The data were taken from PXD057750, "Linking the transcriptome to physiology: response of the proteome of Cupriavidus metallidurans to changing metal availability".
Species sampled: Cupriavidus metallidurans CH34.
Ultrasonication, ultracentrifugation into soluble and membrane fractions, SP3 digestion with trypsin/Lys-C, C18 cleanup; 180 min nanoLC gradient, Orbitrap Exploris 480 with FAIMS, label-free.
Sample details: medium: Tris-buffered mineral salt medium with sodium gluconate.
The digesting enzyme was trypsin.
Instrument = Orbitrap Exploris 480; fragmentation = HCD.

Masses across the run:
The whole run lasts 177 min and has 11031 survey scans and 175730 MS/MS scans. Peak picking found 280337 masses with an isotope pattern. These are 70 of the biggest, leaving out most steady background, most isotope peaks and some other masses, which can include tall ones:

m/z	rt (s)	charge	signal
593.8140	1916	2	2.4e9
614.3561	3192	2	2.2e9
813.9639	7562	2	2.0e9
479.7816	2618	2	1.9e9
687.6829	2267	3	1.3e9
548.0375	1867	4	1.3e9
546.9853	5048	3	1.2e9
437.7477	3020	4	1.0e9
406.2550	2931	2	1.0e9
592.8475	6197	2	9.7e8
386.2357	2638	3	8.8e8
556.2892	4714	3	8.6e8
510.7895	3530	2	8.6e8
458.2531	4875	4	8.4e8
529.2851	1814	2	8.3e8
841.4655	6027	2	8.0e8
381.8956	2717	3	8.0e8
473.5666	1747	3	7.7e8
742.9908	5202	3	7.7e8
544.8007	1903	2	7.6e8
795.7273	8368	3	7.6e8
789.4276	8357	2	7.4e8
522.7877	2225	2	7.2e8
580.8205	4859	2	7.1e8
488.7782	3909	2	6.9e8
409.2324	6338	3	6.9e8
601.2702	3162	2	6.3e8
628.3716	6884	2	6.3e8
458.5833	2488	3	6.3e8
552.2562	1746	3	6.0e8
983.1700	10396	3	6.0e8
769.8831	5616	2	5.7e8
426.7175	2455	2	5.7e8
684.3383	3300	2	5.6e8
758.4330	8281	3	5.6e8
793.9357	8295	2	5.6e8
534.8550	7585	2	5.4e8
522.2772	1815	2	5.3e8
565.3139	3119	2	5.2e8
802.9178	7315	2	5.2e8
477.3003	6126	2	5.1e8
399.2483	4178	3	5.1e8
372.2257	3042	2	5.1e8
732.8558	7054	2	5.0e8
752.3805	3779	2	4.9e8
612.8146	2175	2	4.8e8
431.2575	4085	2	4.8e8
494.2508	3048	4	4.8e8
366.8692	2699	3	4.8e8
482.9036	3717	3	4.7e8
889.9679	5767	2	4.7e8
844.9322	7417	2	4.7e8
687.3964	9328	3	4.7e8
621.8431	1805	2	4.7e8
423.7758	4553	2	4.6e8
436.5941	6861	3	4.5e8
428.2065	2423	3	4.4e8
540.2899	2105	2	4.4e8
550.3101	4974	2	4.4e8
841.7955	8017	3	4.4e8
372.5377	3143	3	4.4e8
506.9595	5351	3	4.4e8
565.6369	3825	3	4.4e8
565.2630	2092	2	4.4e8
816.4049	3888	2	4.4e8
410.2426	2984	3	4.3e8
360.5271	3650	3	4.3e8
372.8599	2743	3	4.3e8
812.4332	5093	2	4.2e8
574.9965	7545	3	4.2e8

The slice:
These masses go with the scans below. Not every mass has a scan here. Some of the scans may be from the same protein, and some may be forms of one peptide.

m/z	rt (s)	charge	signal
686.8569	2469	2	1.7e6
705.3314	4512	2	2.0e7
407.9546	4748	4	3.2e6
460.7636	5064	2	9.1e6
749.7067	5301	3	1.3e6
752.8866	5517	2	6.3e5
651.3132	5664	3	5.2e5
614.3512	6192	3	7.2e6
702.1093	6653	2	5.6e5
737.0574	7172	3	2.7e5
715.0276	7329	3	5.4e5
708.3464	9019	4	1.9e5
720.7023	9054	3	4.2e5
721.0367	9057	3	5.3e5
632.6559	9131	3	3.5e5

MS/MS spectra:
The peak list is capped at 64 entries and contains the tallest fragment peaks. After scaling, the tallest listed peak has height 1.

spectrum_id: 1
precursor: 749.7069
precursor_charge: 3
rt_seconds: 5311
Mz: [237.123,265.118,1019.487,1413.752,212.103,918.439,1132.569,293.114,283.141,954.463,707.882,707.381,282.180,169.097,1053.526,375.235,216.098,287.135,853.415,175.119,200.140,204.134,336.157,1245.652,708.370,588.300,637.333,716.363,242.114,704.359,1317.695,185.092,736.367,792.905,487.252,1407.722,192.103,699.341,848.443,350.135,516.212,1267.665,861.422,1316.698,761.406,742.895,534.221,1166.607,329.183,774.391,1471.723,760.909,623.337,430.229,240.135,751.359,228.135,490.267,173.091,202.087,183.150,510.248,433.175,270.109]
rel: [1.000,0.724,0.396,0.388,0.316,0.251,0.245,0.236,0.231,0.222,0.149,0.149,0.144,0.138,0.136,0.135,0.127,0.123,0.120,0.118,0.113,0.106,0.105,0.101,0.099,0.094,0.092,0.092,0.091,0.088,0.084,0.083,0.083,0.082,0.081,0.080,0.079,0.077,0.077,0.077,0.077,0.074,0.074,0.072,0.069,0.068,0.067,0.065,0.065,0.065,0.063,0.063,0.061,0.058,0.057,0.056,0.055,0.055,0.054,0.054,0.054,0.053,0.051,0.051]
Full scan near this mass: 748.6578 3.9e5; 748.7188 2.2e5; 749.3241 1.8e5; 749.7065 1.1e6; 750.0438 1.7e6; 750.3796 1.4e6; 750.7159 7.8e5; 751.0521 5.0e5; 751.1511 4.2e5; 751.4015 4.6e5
Marked peaks:
m/z 169.10: int. AP
m/z 175.12: y1
m/z 212.10: int. PN
m/z 237.12: y4-NH3^2+
m/z 240.14: int. APA
m/z 265.12: a2
m/z 282.18: int. PAL
m/z 283.14: int. PNA
m/z 293.11: b2
m/z 350.14: b3
m/z 375.24: y3
m/z 433.18: b4-H2O
m/z 490.27: y4
m/z 510.25: y9^2+
m/z 534.22: b5-H2O
m/z 623.34: y11^2+
m/z 637.33: y5
m/z 707.38: y13^2+
m/z 707.88: y13^2+ 13C
m/z 742.90: y14^2+
m/z 774.39: y6
m/z 848.44: y16^2+
m/z 861.42: y7
m/z 918.44: y8
m/z 1019.49: y9
m/z 1132.57: y10
m/z 1245.65: y11
m/z 1316.70: y12
m/z 1317.70: y12 13C
m/z 1413.75: y13
Proposed sequence: YEGTTPNAPALLTGSHFDTVR (confidence 0.99)
From: N-carbamoyl-L-amino-acid amidohydrolase (Rmet_3443, Q1LHR1)

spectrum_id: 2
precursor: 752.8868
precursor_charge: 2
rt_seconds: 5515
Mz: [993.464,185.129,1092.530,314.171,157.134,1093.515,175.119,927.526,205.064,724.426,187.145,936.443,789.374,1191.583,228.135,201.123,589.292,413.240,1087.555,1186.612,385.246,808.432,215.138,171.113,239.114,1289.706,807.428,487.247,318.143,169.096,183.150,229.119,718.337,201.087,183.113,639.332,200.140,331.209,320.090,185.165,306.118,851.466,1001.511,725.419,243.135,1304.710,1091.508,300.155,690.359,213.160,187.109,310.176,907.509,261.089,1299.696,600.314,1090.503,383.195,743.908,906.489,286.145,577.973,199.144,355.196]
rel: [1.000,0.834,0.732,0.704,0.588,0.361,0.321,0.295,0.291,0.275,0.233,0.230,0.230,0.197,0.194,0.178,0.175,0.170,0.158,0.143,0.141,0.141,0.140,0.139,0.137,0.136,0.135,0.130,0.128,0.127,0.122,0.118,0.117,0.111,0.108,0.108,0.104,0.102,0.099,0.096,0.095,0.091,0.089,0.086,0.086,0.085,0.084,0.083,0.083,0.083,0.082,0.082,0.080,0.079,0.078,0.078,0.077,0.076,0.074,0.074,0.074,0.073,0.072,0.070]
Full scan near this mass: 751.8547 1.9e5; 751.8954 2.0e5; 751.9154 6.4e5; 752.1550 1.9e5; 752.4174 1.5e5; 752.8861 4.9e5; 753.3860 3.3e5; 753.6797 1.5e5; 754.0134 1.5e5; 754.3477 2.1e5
Marked peaks:
m/z 157.13: a2
m/z 175.12: y1
m/z 185.13: b2
m/z 199.14: int. VV
m/z 201.09: int. AE
m/z 201.12: int. EV-CO
m/z 215.14: int. LE-CO
m/z 229.12: int. EV
m/z 243.14: int. LE
m/z 314.17: b3
m/z 331.21: y3
m/z 385.25: a4
m/z 413.24: b4
m/z 589.29: y5
m/z 718.34: y6
m/z 789.37: y7
m/z 936.44: y8
m/z 993.46: y9
m/z 1092.53: y10
Proposed sequence: ALEVVGFAEEEGVR (confidence 0.99)
From: N-carbamoyl-L-amino-acid amidohydrolase (Rmet_3443, Q1LHR1)

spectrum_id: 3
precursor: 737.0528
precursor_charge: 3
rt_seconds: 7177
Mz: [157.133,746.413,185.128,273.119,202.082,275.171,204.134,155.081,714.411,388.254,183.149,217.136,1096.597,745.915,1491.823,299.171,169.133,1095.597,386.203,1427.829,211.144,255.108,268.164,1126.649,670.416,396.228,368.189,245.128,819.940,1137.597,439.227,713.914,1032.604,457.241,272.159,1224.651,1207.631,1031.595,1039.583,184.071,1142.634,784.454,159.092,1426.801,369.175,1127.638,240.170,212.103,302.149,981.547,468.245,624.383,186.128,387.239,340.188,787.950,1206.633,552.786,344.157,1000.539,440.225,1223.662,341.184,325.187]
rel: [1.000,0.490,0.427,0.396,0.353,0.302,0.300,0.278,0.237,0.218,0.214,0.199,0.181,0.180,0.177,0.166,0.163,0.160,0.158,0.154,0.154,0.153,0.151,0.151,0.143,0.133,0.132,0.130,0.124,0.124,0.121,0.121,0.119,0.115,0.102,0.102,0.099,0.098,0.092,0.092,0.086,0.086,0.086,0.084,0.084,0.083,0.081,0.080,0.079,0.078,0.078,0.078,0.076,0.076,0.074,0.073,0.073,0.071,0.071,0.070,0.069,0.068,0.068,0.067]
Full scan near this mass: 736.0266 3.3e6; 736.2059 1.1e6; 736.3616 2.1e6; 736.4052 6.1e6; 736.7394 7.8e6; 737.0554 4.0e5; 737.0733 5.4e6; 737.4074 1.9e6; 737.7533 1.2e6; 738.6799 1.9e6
Marked peaks:
m/z 159.09: immonium W
m/z 217.14: a2
m/z 245.13: b2
m/z 746.41: y14^2+
m/z 1000.54: y9
m/z 1137.60: y10
m/z 1491.82: y14
Proposed sequence: IMTWADALAVHTDQPGILTR (confidence 0.90)
From: N-carbamoyl-L-amino-acid amidohydrolase (Rmet_3443, Q1LHR1)
Probable co-eluting peptide: AINSAIFPGIQGGPLM[Oxidation]HVIAGK (3+, m/z 736.41): b2 185.13, y2 204.13, y3 275.17, b3 299.17, b4 386.20, y4 388.25, b5 457.24, y6 624.38, y9 981.55, y11 1095.60

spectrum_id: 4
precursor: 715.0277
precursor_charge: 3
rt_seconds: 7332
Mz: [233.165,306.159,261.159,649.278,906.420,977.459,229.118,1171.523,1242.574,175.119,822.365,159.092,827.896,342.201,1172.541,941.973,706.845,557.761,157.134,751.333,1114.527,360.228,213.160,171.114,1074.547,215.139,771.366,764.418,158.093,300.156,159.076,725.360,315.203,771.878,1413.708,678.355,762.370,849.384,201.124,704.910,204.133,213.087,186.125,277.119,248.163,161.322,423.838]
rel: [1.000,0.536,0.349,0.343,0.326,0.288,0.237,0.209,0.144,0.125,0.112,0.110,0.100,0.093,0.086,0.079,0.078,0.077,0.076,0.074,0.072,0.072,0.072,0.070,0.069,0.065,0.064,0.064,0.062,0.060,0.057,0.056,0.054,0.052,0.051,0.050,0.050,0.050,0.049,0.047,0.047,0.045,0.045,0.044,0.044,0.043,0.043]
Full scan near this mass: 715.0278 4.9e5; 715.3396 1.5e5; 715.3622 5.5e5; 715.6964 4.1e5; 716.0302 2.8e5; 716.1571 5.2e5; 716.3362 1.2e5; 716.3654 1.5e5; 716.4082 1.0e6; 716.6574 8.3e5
Marked peaks:
m/z 158.09: y1-NH3
m/z 159.08: int. GT
m/z 171.11: int. GL
m/z 175.12: y1
m/z 201.12: int. TV
m/z 213.16: int. IV
m/z 229.12: int. VE
m/z 233.17: a2
m/z 261.16: b2
m/z 300.16: int. LEG
m/z 306.16: y2
m/z 342.20: int. IVE
m/z 360.23: b3
m/z 557.76: y10^2+
m/z 649.28: y5
m/z 706.85: y14^2+
m/z 762.37: y15-H2O^2+
m/z 771.37: y15^2+
m/z 827.90: y16^2+
m/z 849.38: y7
m/z 906.42: y8
m/z 941.97: y18^2+
m/z 977.46: y9
m/z 1114.53: y10
m/z 1171.52: y11
m/z 1242.57: y12
Proposed sequence: FIVELEGLAGHAGTVPMDMR (confidence 0.99)
From: N-carbamoyl-L-amino-acid amidohydrolase (Rmet_3443, Q1LHR1)

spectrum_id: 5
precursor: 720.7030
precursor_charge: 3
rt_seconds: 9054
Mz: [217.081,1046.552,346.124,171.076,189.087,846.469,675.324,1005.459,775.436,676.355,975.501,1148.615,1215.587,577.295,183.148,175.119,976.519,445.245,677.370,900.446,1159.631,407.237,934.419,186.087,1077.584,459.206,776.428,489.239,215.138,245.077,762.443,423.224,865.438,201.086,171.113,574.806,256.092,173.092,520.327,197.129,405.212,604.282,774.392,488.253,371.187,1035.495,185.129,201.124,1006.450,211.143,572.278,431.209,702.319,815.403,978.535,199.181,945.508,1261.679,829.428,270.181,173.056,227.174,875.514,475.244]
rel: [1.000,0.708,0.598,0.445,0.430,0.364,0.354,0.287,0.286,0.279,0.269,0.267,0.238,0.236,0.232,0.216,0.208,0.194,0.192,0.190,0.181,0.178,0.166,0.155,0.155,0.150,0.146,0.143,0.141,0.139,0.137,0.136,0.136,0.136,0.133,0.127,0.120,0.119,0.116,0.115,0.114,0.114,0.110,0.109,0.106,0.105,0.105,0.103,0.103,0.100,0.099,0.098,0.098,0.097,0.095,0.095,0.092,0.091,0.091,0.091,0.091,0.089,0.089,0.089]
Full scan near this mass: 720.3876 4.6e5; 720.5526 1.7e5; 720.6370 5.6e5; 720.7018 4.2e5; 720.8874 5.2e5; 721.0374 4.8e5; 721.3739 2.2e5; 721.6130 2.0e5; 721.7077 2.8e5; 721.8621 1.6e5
Marked peaks:
m/z 175.12: y1
m/z 459.21: y7-NH3^2+
m/z 475.24: y3
m/z 604.28: y4
m/z 675.32: y5
m/z 702.32: b7-NH3
m/z 774.39: y6
m/z 815.40: b8-NH3
m/z 934.42: y7
m/z 945.51: b9
m/z 1005.46: y8
m/z 1215.59: y10
Proposed sequence: YDGNLGVILPIAC[Carbamidomethyl]VAEWNR (confidence 0.90)
From: N-carbamoyl-L-amino-acid amidohydrolase (Rmet_3443, Q1LHR1)

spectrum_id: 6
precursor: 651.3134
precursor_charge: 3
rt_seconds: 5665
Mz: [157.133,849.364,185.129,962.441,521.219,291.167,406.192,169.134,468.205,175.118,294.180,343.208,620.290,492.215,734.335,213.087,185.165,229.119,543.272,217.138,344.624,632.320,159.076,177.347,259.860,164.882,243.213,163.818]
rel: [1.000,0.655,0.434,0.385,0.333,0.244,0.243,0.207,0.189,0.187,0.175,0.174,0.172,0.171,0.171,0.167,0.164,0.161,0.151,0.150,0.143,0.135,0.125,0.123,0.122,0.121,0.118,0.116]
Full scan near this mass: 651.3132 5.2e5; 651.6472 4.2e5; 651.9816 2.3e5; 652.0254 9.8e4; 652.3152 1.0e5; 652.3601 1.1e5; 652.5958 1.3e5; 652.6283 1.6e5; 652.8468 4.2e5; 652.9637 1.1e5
Marked peaks:
m/z 157.13: a2
m/z 159.08: int. GT
m/z 185.13: b2
m/z 229.12: int. LD
m/z 291.17: y3
m/z 406.19: y4
m/z 521.22: y5
m/z 620.29: y6
m/z 734.34: y7
m/z 849.36: y8
m/z 962.44: y9
Proposed sequence: AIAGTFDTNVLDNVDDSGK (confidence 0.90)
From: N-carbamoyl-L-amino-acid amidohydrolase (Rmet_3443, Q1LHR1)

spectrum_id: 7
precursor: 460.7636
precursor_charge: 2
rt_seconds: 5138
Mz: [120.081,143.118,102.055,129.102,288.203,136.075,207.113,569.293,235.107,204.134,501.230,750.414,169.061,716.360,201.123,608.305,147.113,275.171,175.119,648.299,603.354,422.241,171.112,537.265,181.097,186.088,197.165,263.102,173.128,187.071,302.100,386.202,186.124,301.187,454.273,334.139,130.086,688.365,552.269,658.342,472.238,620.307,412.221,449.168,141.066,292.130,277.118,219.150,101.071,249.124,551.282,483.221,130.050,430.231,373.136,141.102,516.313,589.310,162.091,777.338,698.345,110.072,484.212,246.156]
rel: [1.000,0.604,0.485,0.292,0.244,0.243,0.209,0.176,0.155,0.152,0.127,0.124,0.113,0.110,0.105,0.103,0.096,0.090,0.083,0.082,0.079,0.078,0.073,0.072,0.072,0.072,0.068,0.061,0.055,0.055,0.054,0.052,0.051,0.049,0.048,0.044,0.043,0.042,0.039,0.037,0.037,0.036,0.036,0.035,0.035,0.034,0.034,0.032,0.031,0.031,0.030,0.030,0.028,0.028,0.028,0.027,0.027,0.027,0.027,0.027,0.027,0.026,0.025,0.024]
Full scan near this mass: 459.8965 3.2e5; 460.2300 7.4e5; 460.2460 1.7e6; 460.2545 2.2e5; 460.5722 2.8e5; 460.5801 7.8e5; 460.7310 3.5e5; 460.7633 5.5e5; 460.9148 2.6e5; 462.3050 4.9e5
Marked peaks:
m/z 120.08: immonium F
m/z 143.12: a2
m/z 171.11: b2
m/z 175.12: y1
m/z 288.20: y2
m/z 386.20: y3-NH3
m/z 516.31: y4
m/z 750.41: y6
Proposed sequence: AVFSIDIR (confidence 0.95)
From: N-carbamoyl-L-amino-acid amidohydrolase (Rmet_3443, Q1LHR1)

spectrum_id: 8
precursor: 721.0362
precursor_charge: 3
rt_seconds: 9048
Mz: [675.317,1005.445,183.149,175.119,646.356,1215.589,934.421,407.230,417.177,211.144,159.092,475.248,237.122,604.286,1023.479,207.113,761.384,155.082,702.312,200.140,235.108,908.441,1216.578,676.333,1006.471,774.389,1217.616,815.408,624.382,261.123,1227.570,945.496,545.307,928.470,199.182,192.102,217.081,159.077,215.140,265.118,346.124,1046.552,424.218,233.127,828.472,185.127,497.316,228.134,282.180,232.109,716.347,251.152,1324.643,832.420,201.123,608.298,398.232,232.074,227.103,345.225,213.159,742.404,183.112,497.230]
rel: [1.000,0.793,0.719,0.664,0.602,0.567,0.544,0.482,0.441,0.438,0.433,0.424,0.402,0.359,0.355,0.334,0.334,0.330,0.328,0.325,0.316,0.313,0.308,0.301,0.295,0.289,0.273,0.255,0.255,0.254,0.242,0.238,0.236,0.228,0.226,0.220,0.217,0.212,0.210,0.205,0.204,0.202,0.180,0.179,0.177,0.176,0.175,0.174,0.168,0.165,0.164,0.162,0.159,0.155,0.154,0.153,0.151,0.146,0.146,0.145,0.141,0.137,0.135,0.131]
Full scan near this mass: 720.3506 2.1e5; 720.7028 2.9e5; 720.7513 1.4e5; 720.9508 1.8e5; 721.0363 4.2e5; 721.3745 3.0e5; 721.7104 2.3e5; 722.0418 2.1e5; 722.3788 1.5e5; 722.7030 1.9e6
Marked peaks:
m/z 159.09: immonium W
m/z 175.12: y1
m/z 282.18: int. PIA
m/z 475.25: y3
m/z 604.29: y4
m/z 608.30: y10^2+
m/z 675.32: y5
m/z 702.31: b7-NH3
m/z 774.39: y6
m/z 815.41: b8-NH3
m/z 832.42: b8
m/z 928.47: b9-NH3
m/z 934.42: y7
m/z 945.50: b9
m/z 1005.45: y8
m/z 1215.59: y10
Proposed sequence: YDGNLGVILPIAC[Carbamidomethyl]VAEWNR via the M+1 peak (confidence 0.99)
From: N-carbamoyl-L-amino-acid amidohydrolase (Rmet_3443, Q1LHR1)

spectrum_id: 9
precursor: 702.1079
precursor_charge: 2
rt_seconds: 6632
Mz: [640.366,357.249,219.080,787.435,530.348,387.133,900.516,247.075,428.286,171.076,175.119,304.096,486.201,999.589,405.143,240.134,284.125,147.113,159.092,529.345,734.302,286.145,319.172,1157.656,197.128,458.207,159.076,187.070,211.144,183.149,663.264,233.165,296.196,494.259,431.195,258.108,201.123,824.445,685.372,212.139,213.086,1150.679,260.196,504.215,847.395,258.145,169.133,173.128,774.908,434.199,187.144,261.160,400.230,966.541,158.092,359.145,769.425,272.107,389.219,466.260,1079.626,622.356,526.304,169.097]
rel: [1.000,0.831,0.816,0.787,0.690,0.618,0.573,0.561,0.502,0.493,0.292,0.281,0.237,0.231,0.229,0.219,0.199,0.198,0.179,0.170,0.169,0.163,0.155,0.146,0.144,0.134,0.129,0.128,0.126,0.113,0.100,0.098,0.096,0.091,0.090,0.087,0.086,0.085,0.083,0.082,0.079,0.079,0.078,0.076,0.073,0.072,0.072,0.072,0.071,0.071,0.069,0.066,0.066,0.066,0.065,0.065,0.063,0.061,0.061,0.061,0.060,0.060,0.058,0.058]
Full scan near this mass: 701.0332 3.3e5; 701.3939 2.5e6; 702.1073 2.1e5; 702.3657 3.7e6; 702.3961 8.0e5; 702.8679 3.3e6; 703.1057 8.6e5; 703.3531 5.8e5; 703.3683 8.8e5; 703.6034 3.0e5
Marked peaks: no ion series assigned
Proposed sequence: unknown
Part of the spectrum fits: DMGTVIFPDAPLK (2+, m/z 702.37): y1 147.11, b2 247.08, y2 260.20, b3 304.10, y3 357.25, b4 405.14, y4 428.29, b5 504.22, y6 640.37, y7 787.44, y8 900.52, y9 999.59, y11 1157.66

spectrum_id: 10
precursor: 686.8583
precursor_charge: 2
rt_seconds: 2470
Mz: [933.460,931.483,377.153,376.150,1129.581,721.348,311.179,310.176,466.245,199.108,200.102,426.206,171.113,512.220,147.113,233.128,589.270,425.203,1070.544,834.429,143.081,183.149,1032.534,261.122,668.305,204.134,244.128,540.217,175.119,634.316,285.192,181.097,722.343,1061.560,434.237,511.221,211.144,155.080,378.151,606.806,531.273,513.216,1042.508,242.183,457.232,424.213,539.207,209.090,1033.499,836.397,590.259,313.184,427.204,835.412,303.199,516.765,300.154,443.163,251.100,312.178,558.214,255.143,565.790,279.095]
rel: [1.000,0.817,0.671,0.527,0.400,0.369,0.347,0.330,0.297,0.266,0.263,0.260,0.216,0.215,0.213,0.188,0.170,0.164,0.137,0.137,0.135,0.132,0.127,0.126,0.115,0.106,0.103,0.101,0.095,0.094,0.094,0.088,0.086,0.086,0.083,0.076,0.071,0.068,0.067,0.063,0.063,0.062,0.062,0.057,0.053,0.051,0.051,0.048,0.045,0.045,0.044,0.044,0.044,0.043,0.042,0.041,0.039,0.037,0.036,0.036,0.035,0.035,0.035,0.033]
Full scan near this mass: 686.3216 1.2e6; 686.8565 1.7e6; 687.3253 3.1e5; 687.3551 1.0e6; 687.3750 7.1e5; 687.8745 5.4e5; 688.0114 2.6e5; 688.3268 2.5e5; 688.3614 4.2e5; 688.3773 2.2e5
Marked peaks:
m/z 143.08: b2
m/z 175.12: y1
m/z 244.13: b3
m/z 300.15: int. TPT
m/z 424.21: b5-H2O
m/z 434.24: y4
m/z 457.23: y9-H2O^2+
m/z 466.25: y9^2+
m/z 516.77: y10^2+
m/z 606.81: y12-H2O^2+
m/z 634.32: y6
m/z 721.35: y7
m/z 834.43: y8
m/z 931.48: y9
m/z 1032.53: y10
m/z 1129.58: y11
Proposed sequence: AATPTPLSAETGTR (confidence 0.99)
From: N-carbamoyl-L-amino-acid amidohydrolase (Rmet_3443, Q1LHR1)

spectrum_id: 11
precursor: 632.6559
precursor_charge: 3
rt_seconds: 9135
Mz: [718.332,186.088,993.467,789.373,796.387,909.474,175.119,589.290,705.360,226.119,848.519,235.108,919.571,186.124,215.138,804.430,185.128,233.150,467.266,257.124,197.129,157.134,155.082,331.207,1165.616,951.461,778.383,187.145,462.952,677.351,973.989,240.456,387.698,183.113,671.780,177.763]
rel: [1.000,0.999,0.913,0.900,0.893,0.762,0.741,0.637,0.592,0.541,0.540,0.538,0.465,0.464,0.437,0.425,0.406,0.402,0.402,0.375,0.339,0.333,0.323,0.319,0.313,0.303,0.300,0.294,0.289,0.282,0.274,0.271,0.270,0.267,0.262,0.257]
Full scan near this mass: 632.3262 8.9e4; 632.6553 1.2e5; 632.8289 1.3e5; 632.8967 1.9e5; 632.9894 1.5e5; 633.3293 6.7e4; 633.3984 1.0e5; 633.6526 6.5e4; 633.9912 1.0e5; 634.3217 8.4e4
Against scan 2, the neutral mass is about 391.19 Da heavier. The peaks in common include that scan's y1, y3, y5, y6, y7 and y9. Moved by the same mass: that scan's b3 to 705.36 (b6 here), b4 to 804.43 (b7 here).
Marked peaks:
m/z 175.12: y1
m/z 331.21: y3
m/z 589.29: y5
m/z 705.36: b6
m/z 718.33: y6
m/z 789.37: y7
m/z 804.43: b7
m/z 993.47: y9
Proposed sequence: FPFALEVVGFAEEEGVR (confidence 0.99)
From: N-carbamoyl-L-amino-acid amidohydrolase (Rmet_3443, Q1LHR1)

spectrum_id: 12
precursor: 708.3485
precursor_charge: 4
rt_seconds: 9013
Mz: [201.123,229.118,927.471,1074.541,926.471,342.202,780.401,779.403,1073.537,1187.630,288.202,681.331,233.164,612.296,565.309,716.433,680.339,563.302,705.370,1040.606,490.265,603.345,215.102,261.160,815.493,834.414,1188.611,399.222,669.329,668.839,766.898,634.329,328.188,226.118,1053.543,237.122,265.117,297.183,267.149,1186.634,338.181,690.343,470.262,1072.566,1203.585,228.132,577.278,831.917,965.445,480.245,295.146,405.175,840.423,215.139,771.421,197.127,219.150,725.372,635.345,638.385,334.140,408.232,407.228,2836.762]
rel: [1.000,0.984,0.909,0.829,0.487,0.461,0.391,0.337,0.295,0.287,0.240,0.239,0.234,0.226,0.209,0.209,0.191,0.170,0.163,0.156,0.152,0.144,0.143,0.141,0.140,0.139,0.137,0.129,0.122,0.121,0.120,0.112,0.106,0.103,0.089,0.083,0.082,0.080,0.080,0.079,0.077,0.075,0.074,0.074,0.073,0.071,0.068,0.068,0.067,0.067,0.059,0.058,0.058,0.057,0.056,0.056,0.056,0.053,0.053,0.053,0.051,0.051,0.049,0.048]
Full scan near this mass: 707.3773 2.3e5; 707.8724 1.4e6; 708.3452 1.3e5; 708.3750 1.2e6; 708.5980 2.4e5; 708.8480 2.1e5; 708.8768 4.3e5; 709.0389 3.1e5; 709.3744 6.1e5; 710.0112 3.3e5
Marked peaks:
m/z 237.12: a2
m/z 265.12: b2
m/z 563.30: y5
m/z 612.30: b12^2+
m/z 634.33: y6
m/z 668.84: b13^2+
m/z 705.37: y7
m/z 725.37: b14^2+
m/z 766.90: b15-H2O^2+
m/z 834.41: y8
m/z 840.42: b16^2+
m/z 965.45: y9
Proposed sequence: TYLTEAHHGAAALLTEWMEAAGMTVR (confidence 0.90)
From: N-carbamoyl-L-amino-acid amidohydrolase (Rmet_3443, Q1LHR1)
Probable co-eluting peptide: DVLAALEEDEPQVLISDIR (3+, m/z 709.04): b2 215.10, y2 288.20, b3 328.19, b4 399.22, b5 470.26, y4 490.27, y5 603.35, y6 716.43, y7 815.49, y9 1040.61

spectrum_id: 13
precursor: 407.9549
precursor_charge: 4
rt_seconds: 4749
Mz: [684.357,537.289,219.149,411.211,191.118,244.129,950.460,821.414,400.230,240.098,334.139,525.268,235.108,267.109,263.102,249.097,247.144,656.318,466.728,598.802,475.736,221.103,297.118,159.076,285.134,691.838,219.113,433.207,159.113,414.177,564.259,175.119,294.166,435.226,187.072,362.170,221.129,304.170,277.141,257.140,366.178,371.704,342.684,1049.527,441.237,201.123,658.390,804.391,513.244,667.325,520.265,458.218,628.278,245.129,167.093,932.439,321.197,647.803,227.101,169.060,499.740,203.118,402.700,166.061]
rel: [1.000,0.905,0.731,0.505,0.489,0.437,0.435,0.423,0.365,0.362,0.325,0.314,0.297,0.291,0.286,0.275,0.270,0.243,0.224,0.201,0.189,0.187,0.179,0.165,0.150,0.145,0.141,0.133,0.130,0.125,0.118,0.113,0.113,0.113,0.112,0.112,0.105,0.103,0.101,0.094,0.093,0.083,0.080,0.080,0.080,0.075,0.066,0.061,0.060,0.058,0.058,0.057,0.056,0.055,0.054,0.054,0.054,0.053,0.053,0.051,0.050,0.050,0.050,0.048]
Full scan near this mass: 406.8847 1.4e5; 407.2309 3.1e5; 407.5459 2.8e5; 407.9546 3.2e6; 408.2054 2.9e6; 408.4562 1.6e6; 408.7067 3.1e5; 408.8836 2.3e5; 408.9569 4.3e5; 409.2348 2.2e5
Marked peaks:
m/z 159.08: int. AD-CO
m/z 187.07: int. AD
m/z 191.12: int. FA-CO
m/z 219.11: int. FA
m/z 219.15: a2
m/z 227.10: y2-NH3
m/z 235.11: int. DF-CO
m/z 244.13: y2
m/z 247.14: b2
m/z 249.10: int. EH-H2O
m/z 257.14: int. HF-CO
m/z 263.10: int. DF
m/z 267.11: int. EH
m/z 285.13: int. HF
m/z 294.17: int. HR
m/z 334.14: int. FAD
m/z 342.68: y5^2+
m/z 362.17: int. DFV
m/z 366.18: int. VEH
m/z 400.23: y3
m/z 402.70: y6-NH3^2+
m/z 411.21: y6^2+
m/z 414.18: int. EHF
m/z 433.21: b4
m/z 441.24: int. FHR
m/z 466.73: y7-H2O^2+
m/z 475.74: y7^2+
m/z 513.24: int. FVEH
m/z 520.27: y4-NH3
m/z 525.27: y8^2+
m/z 537.29: y4
m/z 598.80: y9^2+
m/z 647.80: y10-NH3^2+
m/z 656.32: y10^2+
m/z 667.33: y5-NH3
m/z 684.36: y5
m/z 691.84: y11^2+
m/z 804.39: y6-NH3
m/z 821.41: y6
m/z 950.46: y7
m/z 1049.53: y8
Proposed sequence: VFADFVEHFHRPQ (confidence 0.99)
From: N-carbamoyl-L-amino-acid amidohydrolase (Rmet_3443, Q1LHR1)

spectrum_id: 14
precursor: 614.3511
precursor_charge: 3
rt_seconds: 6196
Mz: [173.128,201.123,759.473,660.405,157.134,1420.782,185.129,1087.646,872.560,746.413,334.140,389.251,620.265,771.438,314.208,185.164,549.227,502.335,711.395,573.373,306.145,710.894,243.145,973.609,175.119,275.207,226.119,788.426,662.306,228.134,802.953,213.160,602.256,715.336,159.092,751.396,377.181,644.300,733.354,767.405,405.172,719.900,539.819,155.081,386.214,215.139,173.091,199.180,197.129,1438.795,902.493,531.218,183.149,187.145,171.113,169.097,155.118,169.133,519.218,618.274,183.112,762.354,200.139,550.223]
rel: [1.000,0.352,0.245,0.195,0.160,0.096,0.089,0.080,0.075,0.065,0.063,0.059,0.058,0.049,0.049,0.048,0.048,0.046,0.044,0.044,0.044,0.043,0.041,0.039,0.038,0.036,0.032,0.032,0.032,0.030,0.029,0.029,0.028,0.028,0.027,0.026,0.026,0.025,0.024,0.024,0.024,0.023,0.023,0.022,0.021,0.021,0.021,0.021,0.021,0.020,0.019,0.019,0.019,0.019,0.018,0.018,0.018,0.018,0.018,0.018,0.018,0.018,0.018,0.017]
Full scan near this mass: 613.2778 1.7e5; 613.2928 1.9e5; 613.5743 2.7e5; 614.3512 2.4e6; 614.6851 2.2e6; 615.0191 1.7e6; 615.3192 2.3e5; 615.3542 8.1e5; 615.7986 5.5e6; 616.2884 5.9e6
Marked peaks: no ion series assigned
Proposed sequence: unknown

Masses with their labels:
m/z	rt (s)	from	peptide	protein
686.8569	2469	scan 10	AATPTPLSAETGTR	N-carbamoyl-L-amino-acid amidohydrolase (Q1LHR1)
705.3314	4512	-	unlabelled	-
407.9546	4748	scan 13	VFADFVEHFHRPQ	N-carbamoyl-L-amino-acid amidohydrolase (Q1LHR1)
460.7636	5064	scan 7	AVFSIDIR	N-carbamoyl-L-amino-acid amidohydrolase (Q1LHR1)
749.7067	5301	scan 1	YEGTTPNAPALLTGSHFDTVR	N-carbamoyl-L-amino-acid amidohydrolase (Q1LHR1)
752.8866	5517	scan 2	ALEVVGFAEEEGVR	N-carbamoyl-L-amino-acid amidohydrolase (Q1LHR1)
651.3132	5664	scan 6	AIAGTFDTNVLDNVDDSGK	N-carbamoyl-L-amino-acid amidohydrolase (Q1LHR1)
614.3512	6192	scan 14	unlabelled	-
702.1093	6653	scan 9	unlabelled	-
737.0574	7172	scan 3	IMTWADALAVHTDQPGILTR	N-carbamoyl-L-amino-acid amidohydrolase (Q1LHR1)
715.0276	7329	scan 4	FIVELEGLAGHAGTVPMDMR	N-carbamoyl-L-amino-acid amidohydrolase (Q1LHR1)
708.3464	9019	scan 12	TYLTEAHHGAAALLTEWMEAAGMTVR	N-carbamoyl-L-amino-acid amidohydrolase (Q1LHR1)
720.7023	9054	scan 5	YDGNLGVILPIAC[Carbamidomethyl]VAEWNR	N-carbamoyl-L-amino-acid amidohydrolase (Q1LHR1)
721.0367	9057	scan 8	YDGNLGVILPIAC[Carbamidomethyl]VAEWNR via the M+1 peak	N-carbamoyl-L-amino-acid amidohydrolase (Q1LHR1)
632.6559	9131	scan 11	FPFALEVVGFAEEEGVR	N-carbamoyl-L-amino-acid amidohydrolase (Q1LHR1)

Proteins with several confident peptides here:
- Scans 1, 2, 3, 4, 5, 6, 7, 8, 10, 11, 12 and 13: 11 peptides of N-carbamoyl-L-amino-acid amidohydrolase (Rmet_3443, Q1LHR1). These scans cover residues 2-61, 72-92, 97-115, 120-136, 146-164, 223-242, 287-294 and 406-418 of its 418 residues.